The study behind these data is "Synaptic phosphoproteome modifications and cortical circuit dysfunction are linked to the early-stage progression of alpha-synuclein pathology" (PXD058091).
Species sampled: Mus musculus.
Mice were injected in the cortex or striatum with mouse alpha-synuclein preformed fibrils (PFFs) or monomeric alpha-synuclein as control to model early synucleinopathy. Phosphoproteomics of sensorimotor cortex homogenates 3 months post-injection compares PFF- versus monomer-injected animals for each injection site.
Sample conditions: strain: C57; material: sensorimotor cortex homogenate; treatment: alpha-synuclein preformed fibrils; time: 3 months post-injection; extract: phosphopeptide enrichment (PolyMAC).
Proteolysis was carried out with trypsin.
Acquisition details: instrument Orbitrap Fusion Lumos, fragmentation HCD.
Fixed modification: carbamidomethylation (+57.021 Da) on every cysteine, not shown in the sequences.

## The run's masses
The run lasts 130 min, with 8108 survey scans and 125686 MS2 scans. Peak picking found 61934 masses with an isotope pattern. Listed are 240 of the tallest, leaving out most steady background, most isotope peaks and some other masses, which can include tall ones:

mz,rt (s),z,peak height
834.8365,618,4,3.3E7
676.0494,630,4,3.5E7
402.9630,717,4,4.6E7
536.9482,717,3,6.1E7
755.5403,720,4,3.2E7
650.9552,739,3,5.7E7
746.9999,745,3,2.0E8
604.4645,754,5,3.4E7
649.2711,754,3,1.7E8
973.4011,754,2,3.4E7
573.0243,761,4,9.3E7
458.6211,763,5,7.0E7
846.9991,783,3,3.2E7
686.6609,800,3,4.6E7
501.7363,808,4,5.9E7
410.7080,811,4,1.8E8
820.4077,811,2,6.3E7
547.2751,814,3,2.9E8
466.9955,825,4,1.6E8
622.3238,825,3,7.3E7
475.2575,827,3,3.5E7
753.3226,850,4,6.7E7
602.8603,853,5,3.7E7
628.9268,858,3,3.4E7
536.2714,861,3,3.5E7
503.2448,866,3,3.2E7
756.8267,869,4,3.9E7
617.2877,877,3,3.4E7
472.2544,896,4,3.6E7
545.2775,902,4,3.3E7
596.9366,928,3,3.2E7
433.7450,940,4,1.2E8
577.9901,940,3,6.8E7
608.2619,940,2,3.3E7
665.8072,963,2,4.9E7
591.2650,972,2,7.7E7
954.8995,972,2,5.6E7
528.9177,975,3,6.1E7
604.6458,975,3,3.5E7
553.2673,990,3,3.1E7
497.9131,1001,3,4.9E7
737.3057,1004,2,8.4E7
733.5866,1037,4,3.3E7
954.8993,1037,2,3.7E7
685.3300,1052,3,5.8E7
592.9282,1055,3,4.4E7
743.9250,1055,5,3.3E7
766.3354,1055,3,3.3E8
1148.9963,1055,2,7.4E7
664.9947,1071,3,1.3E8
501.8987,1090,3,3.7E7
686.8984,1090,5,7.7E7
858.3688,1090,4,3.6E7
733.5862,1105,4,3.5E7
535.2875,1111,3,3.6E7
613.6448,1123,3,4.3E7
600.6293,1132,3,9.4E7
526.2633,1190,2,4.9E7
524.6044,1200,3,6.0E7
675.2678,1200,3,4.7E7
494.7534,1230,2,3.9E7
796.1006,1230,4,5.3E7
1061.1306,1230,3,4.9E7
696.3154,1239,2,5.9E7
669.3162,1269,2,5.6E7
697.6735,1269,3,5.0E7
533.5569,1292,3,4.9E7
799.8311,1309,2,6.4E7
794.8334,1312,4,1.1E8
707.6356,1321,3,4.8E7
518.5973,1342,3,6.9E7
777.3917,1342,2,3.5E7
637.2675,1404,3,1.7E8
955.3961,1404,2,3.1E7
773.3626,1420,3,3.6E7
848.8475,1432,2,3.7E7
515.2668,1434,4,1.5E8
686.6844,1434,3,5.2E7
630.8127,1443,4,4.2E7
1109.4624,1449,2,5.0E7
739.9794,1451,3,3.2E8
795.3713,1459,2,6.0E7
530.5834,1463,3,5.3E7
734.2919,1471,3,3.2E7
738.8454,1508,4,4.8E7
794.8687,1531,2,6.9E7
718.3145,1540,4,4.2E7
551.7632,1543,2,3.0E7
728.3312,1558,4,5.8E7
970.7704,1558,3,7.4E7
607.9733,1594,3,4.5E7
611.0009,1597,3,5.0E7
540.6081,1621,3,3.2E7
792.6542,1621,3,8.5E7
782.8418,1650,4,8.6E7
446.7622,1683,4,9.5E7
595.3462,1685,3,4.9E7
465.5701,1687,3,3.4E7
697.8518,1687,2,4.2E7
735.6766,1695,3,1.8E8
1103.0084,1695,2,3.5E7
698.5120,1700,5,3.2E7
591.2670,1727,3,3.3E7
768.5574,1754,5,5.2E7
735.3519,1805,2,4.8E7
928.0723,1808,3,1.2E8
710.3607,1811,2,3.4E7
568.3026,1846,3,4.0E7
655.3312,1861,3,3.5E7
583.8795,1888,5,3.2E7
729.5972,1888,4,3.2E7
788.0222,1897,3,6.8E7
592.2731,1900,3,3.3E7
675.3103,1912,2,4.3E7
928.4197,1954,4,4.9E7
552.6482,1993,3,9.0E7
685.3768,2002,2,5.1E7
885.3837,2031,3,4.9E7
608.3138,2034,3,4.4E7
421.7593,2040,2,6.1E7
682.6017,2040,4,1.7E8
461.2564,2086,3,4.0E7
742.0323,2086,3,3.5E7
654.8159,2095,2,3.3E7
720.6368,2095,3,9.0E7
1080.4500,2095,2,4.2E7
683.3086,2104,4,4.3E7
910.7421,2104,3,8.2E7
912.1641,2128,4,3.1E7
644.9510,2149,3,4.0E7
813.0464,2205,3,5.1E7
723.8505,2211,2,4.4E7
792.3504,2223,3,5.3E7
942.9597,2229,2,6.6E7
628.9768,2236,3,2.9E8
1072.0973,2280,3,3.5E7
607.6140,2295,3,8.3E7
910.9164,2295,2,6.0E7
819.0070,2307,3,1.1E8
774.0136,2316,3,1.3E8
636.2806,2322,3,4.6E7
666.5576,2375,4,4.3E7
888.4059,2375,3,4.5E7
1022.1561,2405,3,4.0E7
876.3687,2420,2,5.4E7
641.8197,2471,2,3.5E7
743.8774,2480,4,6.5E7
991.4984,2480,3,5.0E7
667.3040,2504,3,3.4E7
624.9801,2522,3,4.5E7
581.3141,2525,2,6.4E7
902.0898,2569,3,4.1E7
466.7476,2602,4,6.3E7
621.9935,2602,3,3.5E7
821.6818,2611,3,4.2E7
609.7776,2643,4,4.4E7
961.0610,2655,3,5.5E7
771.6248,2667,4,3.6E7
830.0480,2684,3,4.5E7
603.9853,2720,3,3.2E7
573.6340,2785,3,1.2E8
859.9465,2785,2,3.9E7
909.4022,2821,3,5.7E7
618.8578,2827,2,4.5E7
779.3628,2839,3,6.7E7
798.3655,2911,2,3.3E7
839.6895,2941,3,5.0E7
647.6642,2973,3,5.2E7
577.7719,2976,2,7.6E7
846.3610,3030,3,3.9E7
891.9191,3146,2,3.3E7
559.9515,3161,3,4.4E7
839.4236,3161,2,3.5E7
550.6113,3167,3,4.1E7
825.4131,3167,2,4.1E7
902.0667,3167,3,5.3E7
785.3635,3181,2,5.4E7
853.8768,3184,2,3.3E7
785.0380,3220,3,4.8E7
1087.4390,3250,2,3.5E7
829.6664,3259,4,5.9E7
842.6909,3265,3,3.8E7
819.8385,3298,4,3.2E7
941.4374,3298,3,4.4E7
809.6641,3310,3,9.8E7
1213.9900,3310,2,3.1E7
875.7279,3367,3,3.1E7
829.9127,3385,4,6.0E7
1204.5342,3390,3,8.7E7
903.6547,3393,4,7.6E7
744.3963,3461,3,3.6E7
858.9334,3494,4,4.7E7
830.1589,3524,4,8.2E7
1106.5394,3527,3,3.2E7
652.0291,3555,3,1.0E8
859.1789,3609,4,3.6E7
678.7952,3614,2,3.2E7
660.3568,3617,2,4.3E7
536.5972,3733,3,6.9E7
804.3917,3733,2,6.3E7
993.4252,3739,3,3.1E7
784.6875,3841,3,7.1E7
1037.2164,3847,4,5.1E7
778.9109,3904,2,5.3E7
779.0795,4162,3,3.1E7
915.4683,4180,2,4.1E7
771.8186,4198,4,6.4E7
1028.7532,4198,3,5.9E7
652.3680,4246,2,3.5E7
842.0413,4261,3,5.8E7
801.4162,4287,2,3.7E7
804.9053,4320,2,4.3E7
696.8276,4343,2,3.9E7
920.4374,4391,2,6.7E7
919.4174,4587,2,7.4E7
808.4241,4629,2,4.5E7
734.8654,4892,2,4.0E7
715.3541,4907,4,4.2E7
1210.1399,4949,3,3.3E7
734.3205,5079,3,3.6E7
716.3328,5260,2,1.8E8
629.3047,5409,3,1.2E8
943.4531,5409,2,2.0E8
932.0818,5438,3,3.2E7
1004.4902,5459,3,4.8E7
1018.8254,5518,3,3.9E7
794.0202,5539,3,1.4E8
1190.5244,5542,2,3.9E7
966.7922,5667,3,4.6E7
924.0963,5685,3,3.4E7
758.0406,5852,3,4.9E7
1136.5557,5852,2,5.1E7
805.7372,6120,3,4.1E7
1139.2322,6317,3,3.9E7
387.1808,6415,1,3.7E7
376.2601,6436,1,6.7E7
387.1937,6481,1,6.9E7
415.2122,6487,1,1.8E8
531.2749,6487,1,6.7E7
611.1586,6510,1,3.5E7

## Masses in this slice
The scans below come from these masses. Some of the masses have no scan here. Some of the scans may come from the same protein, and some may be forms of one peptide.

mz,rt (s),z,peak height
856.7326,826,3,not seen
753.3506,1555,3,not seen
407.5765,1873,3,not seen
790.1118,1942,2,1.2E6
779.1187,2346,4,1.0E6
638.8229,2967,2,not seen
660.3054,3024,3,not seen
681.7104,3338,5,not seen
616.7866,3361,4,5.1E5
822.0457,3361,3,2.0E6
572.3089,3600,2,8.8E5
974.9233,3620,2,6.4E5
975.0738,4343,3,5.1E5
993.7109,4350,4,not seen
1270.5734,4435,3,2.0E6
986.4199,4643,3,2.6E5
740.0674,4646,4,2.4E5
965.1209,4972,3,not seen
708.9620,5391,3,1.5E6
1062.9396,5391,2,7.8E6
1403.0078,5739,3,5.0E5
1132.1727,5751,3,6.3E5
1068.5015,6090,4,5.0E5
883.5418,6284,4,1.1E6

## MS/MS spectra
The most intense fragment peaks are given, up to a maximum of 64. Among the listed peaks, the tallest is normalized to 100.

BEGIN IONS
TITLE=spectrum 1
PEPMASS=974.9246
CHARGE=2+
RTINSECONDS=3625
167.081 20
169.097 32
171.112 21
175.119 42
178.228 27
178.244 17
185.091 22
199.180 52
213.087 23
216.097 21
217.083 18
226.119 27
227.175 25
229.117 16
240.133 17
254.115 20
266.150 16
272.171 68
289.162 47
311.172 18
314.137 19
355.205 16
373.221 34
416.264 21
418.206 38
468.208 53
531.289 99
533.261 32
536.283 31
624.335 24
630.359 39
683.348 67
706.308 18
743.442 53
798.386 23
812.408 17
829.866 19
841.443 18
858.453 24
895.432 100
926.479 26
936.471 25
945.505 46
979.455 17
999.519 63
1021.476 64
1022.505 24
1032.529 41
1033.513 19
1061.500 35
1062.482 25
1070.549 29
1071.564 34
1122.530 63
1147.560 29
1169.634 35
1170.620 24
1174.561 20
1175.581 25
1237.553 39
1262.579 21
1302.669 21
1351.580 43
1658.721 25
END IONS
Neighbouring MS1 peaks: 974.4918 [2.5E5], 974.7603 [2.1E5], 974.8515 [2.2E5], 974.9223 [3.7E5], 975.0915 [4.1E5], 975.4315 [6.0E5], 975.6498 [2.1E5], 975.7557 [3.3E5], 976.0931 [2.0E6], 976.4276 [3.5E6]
What it could be:
1. LLGSENDTGS(ph)PDFYTPR (98%)
Protein: FERM domain-containing protein 4A (Frmd4a, Q8BIE6)
Ion assignments:
175.119	y1
199.180	a2
227.175	b2
272.171	y2
355.205	y3-H2O
373.221	y3
536.283	y4
683.348	y5
798.386	y6
895.432	y7
1021.476	y9-H3PO4
1122.530	y10-H3PO4
1237.553	y11-H3PO4
1351.580	y12-H3PO4

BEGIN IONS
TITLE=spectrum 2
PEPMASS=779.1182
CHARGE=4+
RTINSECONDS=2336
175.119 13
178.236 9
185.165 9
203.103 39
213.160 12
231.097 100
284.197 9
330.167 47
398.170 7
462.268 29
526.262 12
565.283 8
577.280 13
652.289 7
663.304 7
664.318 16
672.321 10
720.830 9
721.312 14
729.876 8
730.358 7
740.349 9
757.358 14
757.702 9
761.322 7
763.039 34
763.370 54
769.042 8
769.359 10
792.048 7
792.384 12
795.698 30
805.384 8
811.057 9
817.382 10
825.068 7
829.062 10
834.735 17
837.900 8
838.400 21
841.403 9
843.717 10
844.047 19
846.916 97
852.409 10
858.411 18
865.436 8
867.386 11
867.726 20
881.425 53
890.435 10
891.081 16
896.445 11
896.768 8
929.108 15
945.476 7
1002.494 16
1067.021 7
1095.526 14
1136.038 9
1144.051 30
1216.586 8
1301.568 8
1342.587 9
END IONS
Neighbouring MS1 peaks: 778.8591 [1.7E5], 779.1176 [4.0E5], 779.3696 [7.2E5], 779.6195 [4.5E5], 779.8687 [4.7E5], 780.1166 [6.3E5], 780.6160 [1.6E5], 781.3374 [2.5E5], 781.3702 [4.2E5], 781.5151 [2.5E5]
What it could be:
1. TEVLAAGSPGENKS(ph)PPRPCGLNHSDSLSR (99%)
Protein: Metal transporter CNNM2 (Cnnm2, Q3TWN3)
Ion assignments:
175.119	y1
185.165	int. VL-CO
203.103	a2
213.160	int. VL
231.097	b2
284.197	int. VLA
330.167	b3
398.170	int. PGEN
462.268	y4
526.262	int. PGENK
663.304	y17+++
795.698	y21+++
817.382	b23+++
838.400	y15-NH3++
843.717	y23+++
844.047	y23+++ isotope
846.916	y15++
865.436	b10-H2O
867.386	y24+++
867.726	y24+++ isotope
881.425	y16-H3PO4++
891.081	y25+++
945.476	y17-H3PO4++
1002.494	y18-H3PO4++
1067.021	y19-H3PO4++
1095.526	y20-H3PO4++
1144.051	y21-H3PO4++

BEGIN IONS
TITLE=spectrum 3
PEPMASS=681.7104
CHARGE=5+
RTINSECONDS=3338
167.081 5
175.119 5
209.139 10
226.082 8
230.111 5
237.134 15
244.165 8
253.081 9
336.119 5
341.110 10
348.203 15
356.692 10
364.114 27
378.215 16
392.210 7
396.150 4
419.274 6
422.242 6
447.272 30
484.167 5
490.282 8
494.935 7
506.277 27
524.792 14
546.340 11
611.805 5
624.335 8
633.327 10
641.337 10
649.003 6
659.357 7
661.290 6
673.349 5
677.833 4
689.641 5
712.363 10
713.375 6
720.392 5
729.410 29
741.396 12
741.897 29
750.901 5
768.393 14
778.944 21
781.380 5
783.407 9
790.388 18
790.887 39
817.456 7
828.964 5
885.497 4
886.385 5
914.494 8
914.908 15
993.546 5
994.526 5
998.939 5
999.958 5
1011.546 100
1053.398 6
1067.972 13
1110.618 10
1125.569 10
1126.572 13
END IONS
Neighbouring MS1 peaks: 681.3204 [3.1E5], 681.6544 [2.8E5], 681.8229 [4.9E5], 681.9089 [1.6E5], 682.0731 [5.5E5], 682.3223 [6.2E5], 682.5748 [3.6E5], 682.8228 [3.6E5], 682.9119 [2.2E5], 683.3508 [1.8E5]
What it could be:
1. RPAASSAAAAS(ph)AAASSPAGGGGEAQELLEHCGVCR (40%)
2. RPAASSAAAASAAASS(ph)PAGGGGEAQELLEHCGVCR (35%)
3. RPAASSAAAASAAAS(ph)SPAGGGGEAQELLEHCGVCR (10%)
These differ only in where the modification sits.
Protein: Transcription intermediary factor 1-beta (Trim28, Q62318)
Ion assignments, assuming the first:
175.119	y1
237.134	b2-NH3
356.692	b8++
392.210	b9++
641.337	b7
661.290	b15++
712.363	b8
768.393	b19-H3PO4++
783.407	b9
886.385	y16++
914.908	y17++
994.526	b12-H3PO4
998.939	y19++

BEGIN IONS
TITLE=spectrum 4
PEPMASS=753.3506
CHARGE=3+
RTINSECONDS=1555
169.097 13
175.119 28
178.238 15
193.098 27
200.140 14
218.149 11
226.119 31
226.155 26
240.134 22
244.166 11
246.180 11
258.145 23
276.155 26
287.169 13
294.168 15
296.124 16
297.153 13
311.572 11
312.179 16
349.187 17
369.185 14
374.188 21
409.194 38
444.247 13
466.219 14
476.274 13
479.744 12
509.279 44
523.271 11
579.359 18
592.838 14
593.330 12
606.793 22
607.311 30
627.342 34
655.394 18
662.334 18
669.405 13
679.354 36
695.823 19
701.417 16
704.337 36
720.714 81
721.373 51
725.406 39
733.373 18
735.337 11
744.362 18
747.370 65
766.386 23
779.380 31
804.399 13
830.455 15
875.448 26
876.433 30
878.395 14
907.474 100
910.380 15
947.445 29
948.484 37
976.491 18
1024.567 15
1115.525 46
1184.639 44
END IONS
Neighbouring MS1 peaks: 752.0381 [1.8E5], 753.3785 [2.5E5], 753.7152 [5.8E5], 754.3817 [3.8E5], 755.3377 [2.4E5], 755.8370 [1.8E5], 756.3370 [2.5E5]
What it could be:
1. RPDAPAASLS(ph)PPAAEPGHSGHR (90%)
Protein: Smad nuclear-interacting protein 1 (Snip1, Q8BIZ6)
Ion assignments:
175.119	y1
240.134	int. APA
294.168	y2-H2O
297.153	y5++
312.179	y2
369.185	b3
374.188	y7++
523.271	b11-H3PO4++
606.793	y12++
607.311	b13-H3PO4++
662.334	b7-NH3
679.354	b7
747.370	y7
766.386	b8
947.445	y9
948.484	b10-H3PO4
1115.525	y11

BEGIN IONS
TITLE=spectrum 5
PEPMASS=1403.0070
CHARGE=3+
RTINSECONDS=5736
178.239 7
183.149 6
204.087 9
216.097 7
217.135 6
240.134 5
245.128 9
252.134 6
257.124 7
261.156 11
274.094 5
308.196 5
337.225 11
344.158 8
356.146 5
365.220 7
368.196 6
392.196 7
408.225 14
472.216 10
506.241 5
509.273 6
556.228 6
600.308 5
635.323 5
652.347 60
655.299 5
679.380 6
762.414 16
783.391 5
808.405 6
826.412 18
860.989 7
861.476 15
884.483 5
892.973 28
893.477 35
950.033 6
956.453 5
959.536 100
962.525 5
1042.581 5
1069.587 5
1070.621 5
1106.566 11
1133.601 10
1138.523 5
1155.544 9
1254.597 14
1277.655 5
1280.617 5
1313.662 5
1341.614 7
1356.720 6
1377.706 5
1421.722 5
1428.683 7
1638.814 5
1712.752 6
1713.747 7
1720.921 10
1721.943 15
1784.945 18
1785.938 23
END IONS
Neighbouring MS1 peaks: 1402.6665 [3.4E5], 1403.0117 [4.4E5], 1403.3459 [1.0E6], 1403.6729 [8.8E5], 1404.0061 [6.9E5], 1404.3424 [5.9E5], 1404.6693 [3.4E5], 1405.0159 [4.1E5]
What it could be:
1. SQQQKPEEEAVSSSQS(ph)PTATEIPGPLGSGLM(ox)PPLPFFNK (60%)
2. SQQQKPEEEAVSSS(ph)QSPTATEIPGPLGSGLM(ox)PPLPFFNK (10%)
3. SQQQKPEEEAVSSSQSPTAT(ph)EIPGPLGSGLM(ox)PPLPFFNK (5%)
4. SQQQKPEEEAVSSSQSPT(ph)ATEIPGPLGSGLM(ox)PPLPFFNK (5%)
These differ only in where the modification sits.
Protein: Reticulon-1 (Rtn1, Q8K0T0)
Ion assignments, assuming the first:
216.097	b2
217.135	int. PF-CO
245.128	int. PF
252.134	int. PGP
257.124	int. QQ
261.156	y2
308.196	int. PPL
344.158	b3
356.146	int. PEE
365.220	int. IPGP
392.196	int. PFF
408.225	y3
472.216	b4
506.241	int. PFFN
509.273	int. PGPLGS
556.228	int. PEEEA
600.308	b5
635.323	y5-NH3
652.347	y5
808.405	b7-H2O
826.412	b7
892.973	y17++
893.477	y17++ isotope
959.536	y8
1106.566	y9
1155.544	b10
1254.597	b11
1341.614	b12
1428.683	b13
1712.752	b16-H3PO4
1713.747	b16-H3PO4 isotope
1784.945	y17
1785.938	y17 isotope

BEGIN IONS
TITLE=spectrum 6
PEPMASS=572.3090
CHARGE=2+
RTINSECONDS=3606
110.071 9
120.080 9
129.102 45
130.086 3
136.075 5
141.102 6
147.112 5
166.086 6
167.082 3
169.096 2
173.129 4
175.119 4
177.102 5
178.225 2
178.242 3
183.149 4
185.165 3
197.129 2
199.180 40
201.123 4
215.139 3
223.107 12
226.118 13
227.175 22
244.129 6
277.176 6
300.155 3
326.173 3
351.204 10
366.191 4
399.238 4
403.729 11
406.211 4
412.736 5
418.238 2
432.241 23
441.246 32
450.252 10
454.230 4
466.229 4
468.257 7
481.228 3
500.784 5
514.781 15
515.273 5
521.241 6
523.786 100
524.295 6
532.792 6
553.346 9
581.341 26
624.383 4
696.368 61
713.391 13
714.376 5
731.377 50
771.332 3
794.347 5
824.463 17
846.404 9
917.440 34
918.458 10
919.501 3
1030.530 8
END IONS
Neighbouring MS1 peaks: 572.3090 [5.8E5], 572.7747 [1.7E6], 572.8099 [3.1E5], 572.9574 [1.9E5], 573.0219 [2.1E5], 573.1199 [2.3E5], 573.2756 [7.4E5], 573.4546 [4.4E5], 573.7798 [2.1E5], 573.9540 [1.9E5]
What it could be:
1. ILADPLDQMK (99%)
Protein: Reticulon-1 (Rtn1, Q8K0T0)
Ion assignments:
129.102	y1-H2O
130.086	y1-NH3
147.112	y1
199.180	a2
227.175	b2
300.155	int. LAD
326.173	int. DPL
366.191	y6++
406.211	y3
454.230	int. PLDQ
521.241	y4
731.377	y6
846.404	y7
917.440	y8
1030.530	y9

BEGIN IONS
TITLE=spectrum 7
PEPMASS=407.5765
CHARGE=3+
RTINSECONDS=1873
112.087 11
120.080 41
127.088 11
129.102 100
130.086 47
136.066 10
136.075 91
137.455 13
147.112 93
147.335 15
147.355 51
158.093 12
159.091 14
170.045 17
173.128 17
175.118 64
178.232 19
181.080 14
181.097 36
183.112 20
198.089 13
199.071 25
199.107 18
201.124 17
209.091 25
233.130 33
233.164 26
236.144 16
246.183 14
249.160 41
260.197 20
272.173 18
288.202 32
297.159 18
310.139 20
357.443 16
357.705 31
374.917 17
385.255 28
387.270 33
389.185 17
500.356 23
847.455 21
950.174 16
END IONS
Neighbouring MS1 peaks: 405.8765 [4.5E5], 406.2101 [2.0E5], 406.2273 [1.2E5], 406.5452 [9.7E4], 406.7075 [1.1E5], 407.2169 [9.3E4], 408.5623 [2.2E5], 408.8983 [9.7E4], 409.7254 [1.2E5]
What it could be: no peptide assigned

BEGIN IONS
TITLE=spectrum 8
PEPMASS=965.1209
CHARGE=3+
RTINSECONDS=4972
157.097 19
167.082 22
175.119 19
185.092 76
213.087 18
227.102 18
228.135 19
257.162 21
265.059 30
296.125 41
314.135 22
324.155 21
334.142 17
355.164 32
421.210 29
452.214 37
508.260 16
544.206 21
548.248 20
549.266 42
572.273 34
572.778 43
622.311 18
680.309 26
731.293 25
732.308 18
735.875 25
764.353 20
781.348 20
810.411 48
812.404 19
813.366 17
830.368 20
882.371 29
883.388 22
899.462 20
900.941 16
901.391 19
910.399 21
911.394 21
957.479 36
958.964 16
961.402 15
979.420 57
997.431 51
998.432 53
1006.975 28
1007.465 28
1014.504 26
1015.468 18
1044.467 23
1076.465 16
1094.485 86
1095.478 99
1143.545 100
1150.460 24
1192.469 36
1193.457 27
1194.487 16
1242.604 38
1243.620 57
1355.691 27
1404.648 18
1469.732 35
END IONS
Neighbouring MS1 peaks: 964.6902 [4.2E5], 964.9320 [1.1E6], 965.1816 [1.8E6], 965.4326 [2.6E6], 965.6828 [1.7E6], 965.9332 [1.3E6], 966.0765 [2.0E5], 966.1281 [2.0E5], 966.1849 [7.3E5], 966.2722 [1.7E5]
What it could be:
1. VGGAKPAGGDFGEVLNSTANATSTM(ox)TTEPP (90%)
Protein: Tumor protein D52 (Tpd52, Q62393)
Ion assignments:
157.097	b2
324.155	y3-H2O
572.273	b13++
572.778	b13++ isotope
810.411	b10
957.479	b11
1014.504	b12
1143.545	b13
1242.604	b14
1355.691	b15
1469.732	b16

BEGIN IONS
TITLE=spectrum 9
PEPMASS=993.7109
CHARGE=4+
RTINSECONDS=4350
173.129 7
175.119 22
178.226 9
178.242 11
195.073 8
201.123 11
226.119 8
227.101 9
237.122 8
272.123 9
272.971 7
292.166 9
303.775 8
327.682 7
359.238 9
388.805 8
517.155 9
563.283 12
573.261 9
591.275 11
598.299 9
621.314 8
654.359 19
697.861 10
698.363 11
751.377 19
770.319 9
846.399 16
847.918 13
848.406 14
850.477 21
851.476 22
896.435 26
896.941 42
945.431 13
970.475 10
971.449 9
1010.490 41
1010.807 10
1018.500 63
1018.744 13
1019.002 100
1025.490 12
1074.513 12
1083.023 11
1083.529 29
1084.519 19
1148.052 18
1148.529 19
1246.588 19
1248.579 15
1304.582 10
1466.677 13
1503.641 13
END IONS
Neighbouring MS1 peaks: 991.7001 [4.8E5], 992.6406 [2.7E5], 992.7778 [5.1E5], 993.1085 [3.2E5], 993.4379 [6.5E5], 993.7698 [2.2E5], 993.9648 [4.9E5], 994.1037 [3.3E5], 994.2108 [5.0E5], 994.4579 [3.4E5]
What it could be:
1. SPSYGVPSAPPTLEGS(ph)AEEPFPGGGEGPRPGPSSEQLNR (55%)
2. SPSYGVPSAPPT(ph)LEGSAEEPFPGGGEGPRPGPSSEQLNR (30%)
These differ only in where the modification sits.
Protein: Mitochondrial outer membrane protein SLC25A46 (Slc25a46, Q9CQS4)
Ion assignments, assuming the first:
175.119	y1
272.123	b3
563.283	a6
573.261	b6-H2O
591.275	b6
697.861	y13++
698.363	y13++ isotope
846.399	b9
847.918	y17++
896.435	y18++
896.941	y18++ isotope
970.475	y9-NH3
1018.500	y20++
1019.002	y20++ isotope
1074.513	y21-NH3++
1083.023	y21++
1084.519	y10
1466.677	y28++

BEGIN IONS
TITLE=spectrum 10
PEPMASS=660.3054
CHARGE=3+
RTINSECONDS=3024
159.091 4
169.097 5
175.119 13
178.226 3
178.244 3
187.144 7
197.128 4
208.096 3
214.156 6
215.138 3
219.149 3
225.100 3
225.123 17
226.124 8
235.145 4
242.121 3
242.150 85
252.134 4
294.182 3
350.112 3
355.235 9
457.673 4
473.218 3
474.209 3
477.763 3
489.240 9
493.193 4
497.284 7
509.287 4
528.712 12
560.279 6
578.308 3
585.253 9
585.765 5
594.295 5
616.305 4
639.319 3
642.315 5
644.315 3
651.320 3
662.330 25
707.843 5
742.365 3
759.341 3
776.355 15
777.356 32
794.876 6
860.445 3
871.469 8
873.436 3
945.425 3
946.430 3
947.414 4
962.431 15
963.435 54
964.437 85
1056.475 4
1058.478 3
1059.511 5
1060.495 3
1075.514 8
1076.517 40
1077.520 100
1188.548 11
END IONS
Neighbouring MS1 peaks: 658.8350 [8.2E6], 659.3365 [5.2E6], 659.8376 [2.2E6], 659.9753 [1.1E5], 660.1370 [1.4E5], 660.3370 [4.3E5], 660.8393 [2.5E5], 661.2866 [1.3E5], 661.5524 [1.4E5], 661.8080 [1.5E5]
What it could be:
1. RMNM(ox)ELQLQGDSAQGER (55%)
2. RM(ox)NMELQLQGDSAQGER (35%)
These differ only in where the modification sits.
Protein: Centrosomal protein 250 (Cep250, B2RWX5)
Ion assignments, assuming the first:
175.119	y1
474.209	y9++
489.240	y4
560.279	y5
642.315	y12-H2O++
651.320	y12++
947.414	y9
1060.495	y10
1188.548	y11
Apparently also in the isolation window: LQIWDTAGQER, 2+, precursor 658.83. Ions: b2 242.150, b3 355.235, y7 776.355, y8 962.431, y9 1075.514

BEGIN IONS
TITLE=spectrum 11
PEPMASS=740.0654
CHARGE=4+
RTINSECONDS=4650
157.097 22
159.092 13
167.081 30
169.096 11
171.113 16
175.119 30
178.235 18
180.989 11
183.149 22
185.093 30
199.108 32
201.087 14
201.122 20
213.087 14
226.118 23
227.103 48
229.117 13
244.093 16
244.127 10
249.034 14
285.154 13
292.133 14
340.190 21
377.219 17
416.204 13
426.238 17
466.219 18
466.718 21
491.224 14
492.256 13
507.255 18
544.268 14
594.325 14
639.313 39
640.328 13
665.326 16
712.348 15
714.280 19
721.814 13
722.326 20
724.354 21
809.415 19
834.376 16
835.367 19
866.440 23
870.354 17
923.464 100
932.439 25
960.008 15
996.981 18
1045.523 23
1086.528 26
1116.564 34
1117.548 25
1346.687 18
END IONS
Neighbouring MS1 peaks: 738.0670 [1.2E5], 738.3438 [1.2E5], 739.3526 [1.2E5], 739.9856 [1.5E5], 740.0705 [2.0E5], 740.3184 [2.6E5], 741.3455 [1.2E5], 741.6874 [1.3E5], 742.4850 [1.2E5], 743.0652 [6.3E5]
What it could be:
1. MKDSENKGASS(ph)PDMEPSYGGGLFDMVK (55%)
2. MKDS(ph)ENKGASSPDMEPSYGGGLFDMVK (15%)
3. MKDSENKGAS(ph)SPDMEPSYGGGLFDMVK (15%)
These differ only in where the modification sits.
Protein: Auxilin (Dnajc6, Q80TZ3)
Ion assignments, assuming the first:
285.154	int. GGGL
377.219	y3
492.256	y4
639.313	y5
714.280	b13++
809.415	y7
866.440	y8
923.464	y9
1086.528	y10

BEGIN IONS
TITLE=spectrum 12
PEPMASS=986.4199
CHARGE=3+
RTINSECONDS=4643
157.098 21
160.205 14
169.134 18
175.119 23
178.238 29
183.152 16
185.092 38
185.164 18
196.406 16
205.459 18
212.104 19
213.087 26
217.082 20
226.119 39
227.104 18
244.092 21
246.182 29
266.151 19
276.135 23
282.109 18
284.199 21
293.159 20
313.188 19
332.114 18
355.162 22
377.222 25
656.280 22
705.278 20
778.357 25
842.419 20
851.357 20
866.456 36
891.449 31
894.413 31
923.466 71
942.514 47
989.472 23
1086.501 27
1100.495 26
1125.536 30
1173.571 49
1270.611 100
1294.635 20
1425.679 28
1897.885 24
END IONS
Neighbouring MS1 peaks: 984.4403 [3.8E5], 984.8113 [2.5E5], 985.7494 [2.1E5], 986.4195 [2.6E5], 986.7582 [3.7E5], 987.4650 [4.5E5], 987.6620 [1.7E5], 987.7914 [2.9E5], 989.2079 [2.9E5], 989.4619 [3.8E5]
What it could be:
1. MKDSENKGASS(ph)PDMEPSYGGGLFDMVK (65%)
2. MKDSENKGAS(ph)SPDMEPSYGGGLFDMVK (20%)
3. MKDS(ph)ENKGASSPDMEPSYGGGLFDMVK (5%)
These differ only in where the modification sits.
Protein: Auxilin (Dnajc6, Q80TZ3)
Ion assignments, assuming the first:
246.182	y2
377.222	y3
705.278	b6
866.456	y8
923.466	y9
1173.571	y11
1270.611	y12

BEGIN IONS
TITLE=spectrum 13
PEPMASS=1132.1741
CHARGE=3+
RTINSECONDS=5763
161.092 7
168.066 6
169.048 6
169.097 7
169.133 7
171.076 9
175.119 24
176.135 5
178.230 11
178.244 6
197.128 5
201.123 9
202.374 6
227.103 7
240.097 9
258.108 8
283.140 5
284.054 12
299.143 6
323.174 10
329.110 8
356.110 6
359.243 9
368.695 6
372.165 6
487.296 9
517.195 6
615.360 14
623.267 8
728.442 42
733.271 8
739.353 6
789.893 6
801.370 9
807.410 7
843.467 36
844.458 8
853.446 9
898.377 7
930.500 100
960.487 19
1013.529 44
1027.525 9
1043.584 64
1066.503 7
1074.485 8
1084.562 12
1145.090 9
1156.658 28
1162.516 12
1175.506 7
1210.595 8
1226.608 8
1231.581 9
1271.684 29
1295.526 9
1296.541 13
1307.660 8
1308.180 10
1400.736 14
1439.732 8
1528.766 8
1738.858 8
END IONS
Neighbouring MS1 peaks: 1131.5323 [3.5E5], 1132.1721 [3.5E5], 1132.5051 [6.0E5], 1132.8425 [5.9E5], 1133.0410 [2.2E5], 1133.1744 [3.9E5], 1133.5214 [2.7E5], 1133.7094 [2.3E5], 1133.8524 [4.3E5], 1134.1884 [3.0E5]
What it could be:
1. TS(ph)SGSDTDIYSFHSATEQEDLLSDIQQAIR (20%)
2. TSSGSDTDIYS(ph)FHSATEQEDLLSDIQQAIR (20%)
3. TSSGS(ph)DTDIYSFHSATEQEDLLSDIQQAIR (15%)
4. TSS(ph)GSDTDIYSFHSATEQEDLLSDIQQAIR (10%)
These differ only in where the modification sits.
Protein: Formin-2 (Fmn2, Q9JL04), if the peptide is right
Ion assignments, assuming the first:
171.076	b2-H3PO4
175.119	y1
201.123	int. LS
258.108	b3-H3PO4
359.243	y3
372.165	int. SFH
487.296	y4
517.195	b6-H3PO4
615.360	y5
728.442	y6
733.271	b8-H3PO4
843.467	y7
930.500	y8
1027.525	y18++
1043.584	y9
1156.658	y10
1271.684	y11
1400.736	y12
1528.766	y13

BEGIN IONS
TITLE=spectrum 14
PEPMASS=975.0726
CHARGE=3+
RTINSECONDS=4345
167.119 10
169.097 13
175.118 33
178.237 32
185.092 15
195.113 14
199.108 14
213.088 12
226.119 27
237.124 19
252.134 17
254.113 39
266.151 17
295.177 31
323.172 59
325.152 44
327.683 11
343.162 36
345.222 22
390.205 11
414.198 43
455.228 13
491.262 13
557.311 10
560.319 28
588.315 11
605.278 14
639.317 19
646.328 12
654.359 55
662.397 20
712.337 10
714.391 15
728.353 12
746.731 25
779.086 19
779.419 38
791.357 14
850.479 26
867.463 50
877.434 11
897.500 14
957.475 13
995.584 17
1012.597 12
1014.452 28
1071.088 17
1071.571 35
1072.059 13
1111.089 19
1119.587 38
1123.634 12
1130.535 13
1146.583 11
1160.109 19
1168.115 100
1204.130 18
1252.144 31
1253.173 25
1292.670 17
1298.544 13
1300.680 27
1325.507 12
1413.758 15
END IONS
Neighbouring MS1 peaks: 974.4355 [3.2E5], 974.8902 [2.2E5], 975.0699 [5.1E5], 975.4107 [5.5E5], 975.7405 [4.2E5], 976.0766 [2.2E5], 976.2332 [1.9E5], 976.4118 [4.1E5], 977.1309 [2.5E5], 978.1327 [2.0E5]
What it could be:
1. (ac)-AASAAATAAASAATAASAASGS(ph)PGS(ph)GEGSAGGEK (50%)
2. (ac)-AASAAATAAASAATAASAASGS(ph)PGSGEGS(ph)AGGEK (10%)
3. (ac)-AASAAATAAASAATAASAAS(ph)GSPGS(ph)GEGSAGGEK (5%)
These differ only in where the modification sits.
Protein: Transcription intermediary factor 1-beta (Trim28, Q62318), if the peptide is right
Ion assignments, assuming the first:
185.092	b2
254.113	b3-H2O
325.152	b4-H2O
343.162	b4
390.205	y4
414.198	b5
605.278	y7
639.317	b8-H2O
728.353	b9
791.357	y9
957.475	b12
1014.452	y12-H3PO4
1325.507	y15-H3PO4

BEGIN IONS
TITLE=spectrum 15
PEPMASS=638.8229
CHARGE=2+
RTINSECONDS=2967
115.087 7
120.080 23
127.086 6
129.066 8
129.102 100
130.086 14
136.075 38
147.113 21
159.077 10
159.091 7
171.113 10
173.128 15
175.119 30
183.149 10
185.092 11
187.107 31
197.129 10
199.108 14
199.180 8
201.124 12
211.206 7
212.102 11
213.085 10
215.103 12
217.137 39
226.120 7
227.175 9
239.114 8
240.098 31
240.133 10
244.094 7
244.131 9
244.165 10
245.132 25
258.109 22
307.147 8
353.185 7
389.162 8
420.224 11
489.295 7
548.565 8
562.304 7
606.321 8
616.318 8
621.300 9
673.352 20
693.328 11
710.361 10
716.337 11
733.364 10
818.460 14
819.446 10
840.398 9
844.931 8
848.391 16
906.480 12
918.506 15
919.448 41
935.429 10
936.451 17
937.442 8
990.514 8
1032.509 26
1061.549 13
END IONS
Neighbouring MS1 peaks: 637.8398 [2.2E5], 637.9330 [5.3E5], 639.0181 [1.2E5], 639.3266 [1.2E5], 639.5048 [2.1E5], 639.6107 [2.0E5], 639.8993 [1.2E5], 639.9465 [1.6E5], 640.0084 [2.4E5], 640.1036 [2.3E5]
What it could be:
1. MLLADQGQSWK (90%)
Protein: Glutathione S-transferase P 1 (Gstp1, P19157) (or a close relative)
Ion assignments:
129.102	y1-H2O
130.086	y1-NH3
147.113	y1
159.091	imm. W
217.137	a2
245.132	b2
420.224	y3
716.337	y6-NH3
733.364	y6
840.398	b8-NH3
848.391	y7
1032.509	y9

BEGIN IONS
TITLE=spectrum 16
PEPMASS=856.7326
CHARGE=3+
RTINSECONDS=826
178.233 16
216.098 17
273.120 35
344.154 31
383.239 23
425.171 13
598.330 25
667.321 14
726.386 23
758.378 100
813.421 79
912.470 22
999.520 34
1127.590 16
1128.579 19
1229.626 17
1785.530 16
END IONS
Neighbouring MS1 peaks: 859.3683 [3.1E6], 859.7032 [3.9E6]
What it could be:
1. ASNAST(ph)PTKGNTETGASVSQTNHVK with an M+1 precursor (45%)
2. ASNASTPT(ph)KGNTETGASVSQTNHVK with an M+1 precursor (15%)
3. ASNASTPTKGNT(ph)ETGASVSQTNHVK with an M+1 precursor (15%)
4. ASNASTPTKGNTET(ph)GASVSQTNHVK with an M+1 precursor (10%)
These differ only in where the modification sits.
Protein: Cyclin-dependent kinase 13 (Cdk13, Q69ZA1), if the peptide is right
Ion assignments, assuming the first:
216.098	int. NT
273.120	b3
344.154	b4
383.239	y3
598.330	y5
726.386	y6
813.421	y7
999.520	y9
1127.590	y11

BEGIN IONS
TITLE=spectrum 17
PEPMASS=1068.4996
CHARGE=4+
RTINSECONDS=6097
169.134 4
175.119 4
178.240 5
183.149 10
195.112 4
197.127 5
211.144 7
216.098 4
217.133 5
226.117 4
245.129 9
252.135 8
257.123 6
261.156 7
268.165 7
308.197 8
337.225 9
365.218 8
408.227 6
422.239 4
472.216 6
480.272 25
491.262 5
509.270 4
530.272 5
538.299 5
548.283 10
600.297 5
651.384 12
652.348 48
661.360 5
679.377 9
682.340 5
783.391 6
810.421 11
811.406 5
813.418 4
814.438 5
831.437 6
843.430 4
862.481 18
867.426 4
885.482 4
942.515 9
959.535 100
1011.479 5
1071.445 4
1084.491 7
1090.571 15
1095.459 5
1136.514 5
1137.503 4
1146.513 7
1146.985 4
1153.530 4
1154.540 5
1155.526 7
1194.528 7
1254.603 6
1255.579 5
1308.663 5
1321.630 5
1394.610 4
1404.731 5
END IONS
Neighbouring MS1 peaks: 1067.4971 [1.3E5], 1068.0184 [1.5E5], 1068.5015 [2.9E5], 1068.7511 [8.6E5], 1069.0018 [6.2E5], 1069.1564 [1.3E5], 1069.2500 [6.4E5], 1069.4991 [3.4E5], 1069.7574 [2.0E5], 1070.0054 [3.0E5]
What it could be:
1. SQQQKPEEEAVS(ph)SSQS(ph)PTATEIPGPLGSGLMPPLPFFNK (15%)
2. SQQQKPEEEAVSS(ph)SQS(ph)PTATEIPGPLGSGLMPPLPFFNK (15%)
3. SQQQKPEEEAVSSS(ph)QS(ph)PTATEIPGPLGSGLMPPLPFFNK (15%)
4. SQQQKPEEEAVSSSQS(ph)PTAT(ph)EIPGPLGSGLMPPLPFFNK (5%)
These differ only in where the modification sits.
Protein: Reticulon-1 (Rtn1, Q8K0T0), if the peptide is right
Ion assignments, assuming the first:
183.149	int. IP-CO
195.112	int. PP
211.144	int. IP
216.098	b2
217.133	int. PF-CO
245.129	int. PF
252.135	int. PGP
257.123	int. QQ
261.156	y2
268.165	int. IPG
308.197	int. PPL
365.218	int. IPGP
408.227	y3
422.239	int. PGPLG
472.216	b4
480.272	y8++
509.270	int. PGPLGS
652.348	y5
862.481	y7
942.515	y8-NH3
959.535	y8
1084.491	b9
1090.571	y9
1155.526	b10
1254.603	b11
1404.731	y13

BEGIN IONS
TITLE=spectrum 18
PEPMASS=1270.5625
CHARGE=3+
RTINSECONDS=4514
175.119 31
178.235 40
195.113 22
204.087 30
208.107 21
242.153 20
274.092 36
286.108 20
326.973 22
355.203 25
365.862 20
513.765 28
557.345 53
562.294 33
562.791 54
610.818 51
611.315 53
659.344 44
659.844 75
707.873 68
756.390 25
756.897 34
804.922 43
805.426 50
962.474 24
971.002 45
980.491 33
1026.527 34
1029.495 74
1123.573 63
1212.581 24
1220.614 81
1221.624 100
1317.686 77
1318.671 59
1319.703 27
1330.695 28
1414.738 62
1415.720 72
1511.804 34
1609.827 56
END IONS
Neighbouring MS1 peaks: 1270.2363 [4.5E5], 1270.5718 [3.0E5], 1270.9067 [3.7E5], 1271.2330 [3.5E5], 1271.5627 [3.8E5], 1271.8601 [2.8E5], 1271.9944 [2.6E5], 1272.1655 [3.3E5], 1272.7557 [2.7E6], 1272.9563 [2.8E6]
What it could be: unidentified

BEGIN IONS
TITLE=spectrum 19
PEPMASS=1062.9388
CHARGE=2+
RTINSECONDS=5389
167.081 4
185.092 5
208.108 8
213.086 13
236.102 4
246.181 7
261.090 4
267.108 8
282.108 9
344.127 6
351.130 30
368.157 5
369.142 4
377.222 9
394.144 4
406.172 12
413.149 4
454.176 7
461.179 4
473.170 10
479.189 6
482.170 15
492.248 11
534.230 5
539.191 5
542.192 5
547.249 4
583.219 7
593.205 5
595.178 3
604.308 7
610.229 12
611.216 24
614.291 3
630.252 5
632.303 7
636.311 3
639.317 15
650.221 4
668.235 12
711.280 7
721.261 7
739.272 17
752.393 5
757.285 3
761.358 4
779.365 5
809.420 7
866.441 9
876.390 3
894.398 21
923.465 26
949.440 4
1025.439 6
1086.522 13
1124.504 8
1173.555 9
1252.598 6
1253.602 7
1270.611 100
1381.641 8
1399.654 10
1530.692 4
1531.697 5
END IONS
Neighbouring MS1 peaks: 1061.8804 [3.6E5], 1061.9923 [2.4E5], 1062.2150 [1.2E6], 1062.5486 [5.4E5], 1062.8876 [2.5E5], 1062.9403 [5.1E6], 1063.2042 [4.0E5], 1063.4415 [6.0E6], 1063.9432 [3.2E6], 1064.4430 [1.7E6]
What it could be:
1. GASS(ph)PDMEPSYGGGLFDMVK (85%)
2. GAS(ph)SPDMEPSYGGGLFDMVK (15%)
These differ only in where the modification sits.
Protein: Auxilin (Dnajc6, Q80TZ3)
Ion assignments, assuming the first:
167.081	int. PS-H2O
185.092	int. PS
213.086	int. PD
246.181	y2
261.090	int. ME
344.127	int. PDM
377.222	y3
394.144	int. FDM
473.170	int. PDME
492.248	y4
595.178	b6
639.317	y5
752.393	y6
757.285	b8-H3PO4
809.420	y7
866.441	y8
923.465	y9
1086.522	y10
1173.555	y11
1252.598	y12-H2O
1253.602	y12-H2O isotope
1270.611	y12
1381.641	y13-H2O
1399.654	y13
1530.692	y14
1531.697	y14 isotope

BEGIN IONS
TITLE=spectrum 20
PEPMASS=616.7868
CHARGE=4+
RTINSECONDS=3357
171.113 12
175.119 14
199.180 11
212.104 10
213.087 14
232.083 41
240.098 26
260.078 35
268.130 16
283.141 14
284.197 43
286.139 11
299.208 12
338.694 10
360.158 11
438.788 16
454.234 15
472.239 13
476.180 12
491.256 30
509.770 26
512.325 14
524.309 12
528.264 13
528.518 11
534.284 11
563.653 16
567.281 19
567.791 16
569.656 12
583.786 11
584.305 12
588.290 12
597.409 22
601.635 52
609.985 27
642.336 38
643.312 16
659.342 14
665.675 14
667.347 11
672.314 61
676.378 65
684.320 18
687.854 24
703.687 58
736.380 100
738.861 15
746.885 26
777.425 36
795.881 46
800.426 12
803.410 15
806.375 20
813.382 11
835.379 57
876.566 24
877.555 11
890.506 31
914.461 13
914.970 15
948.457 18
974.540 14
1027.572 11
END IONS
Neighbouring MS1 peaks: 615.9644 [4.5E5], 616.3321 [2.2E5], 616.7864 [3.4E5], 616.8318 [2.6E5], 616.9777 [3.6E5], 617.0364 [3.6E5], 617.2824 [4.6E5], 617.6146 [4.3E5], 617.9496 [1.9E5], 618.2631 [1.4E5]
What it could be:
1. EQDS(ph)PPMKPGALDAIREETGSR (90%)
Protein: Reticulon-1 (Rtn1, Q8K0T0)
Ion assignments:
175.119	y1
240.098	b2-H2O
454.234	int. PGALD
491.256	y14+++
509.770	y9++
567.281	y10++
609.985	y17+++
642.336	y18+++
659.342	y12++
687.854	y13++
736.380	y14++
800.426	y15++
Apparently also in the isolation window: GILLYGPPGCGK, 2+, precursor 616.33. Ions: b2 171.113, b3 284.197, y7 672.314, y8 835.379, y9 948.457

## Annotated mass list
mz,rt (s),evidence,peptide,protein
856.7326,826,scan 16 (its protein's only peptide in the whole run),ASNAST(ph)PTKGNTETGASVSQTNHVK with an M+1 precursor (only a guess),"Cdk13, if the peptide is right (rests on one peptide)"
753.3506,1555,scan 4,RPDAPAASLS(ph)PPAAEPGHSGHR,Snip1
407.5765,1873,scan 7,unassigned,-
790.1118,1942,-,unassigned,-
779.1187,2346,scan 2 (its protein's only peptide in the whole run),TEVLAAGSPGENKS(ph)PPRPCGLNHSDSLSR,Cnnm2 (rests on one peptide)
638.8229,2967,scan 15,MLLADQGQSWK,Gstp1 (or a close relative)
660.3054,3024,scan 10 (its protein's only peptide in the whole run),RMNM(ox)ELQLQGDSAQGER (site uncertain),Cep250 (rests on one peptide)
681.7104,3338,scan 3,RPAASSAAAAS(ph)AAASSPAGGGGEAQELLEHCGVCR (site uncertain),Trim28
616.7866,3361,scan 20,EQDS(ph)PPMKPGALDAIREETGSR,Rtn1
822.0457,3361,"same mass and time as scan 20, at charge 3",EQDS(ph)PPMKPGALDAIREETGSR,Rtn1
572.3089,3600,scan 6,ILADPLDQMK,Rtn1
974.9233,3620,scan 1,LLGSENDTGS(ph)PDFYTPR,Frmd4a
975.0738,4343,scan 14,(ac)-AASAAATAAASAATAASAASGS(ph)PGS(ph)GEGSAGGEK (only a guess),"Trim28, if the peptide is right"
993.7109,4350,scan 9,SPSYGVPSAPPTLEGS(ph)AEEPFPGGGEGPRPGPSSEQLNR (site uncertain),Slc25a46
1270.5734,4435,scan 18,unassigned,-
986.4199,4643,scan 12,MKDSENKGASS(ph)PDMEPSYGGGLFDMVK (site uncertain),Dnajc6
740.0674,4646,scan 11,MKDSENKGASS(ph)PDMEPSYGGGLFDMVK (site uncertain),Dnajc6
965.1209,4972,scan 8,VGGAKPAGGDFGEVLNSTANATSTM(ox)TTEPP,Tpd52
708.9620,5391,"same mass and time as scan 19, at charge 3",GASS(ph)PDMEPSYGGGLFDMVK (site uncertain),Dnajc6
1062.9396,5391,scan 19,GASS(ph)PDMEPSYGGGLFDMVK (site uncertain),Dnajc6
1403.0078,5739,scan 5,SQQQKPEEEAVSSSQS(ph)PTATEIPGPLGSGLM(ox)PPLPFFNK (site uncertain),Rtn1
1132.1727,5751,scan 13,TS(ph)SGSDTDIYSFHSATEQEDLLSDIQQAIR (only a guess),"Fmn2, if the peptide is right"
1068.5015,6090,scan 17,SQQQKPEEEAVS(ph)SSQS(ph)PTATEIPGPLGSGLMPPLPFFNK (only a guess),"Rtn1, if the peptide is right"
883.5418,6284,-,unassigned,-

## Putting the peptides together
- Scans 5, 6 and 20: 3 peptides of Reticulon-1 (Rtn1, Q8K0T0). These scans cover residues 181-190, 484-505 and 552-590 of its 780 residues. Scan 17 may belong here too.
- Scans 11, 12 and 19: 2 peptides of Auxilin (Dnajc6, Q80TZ3). These scans cover residues 26-52 of its 938 residues.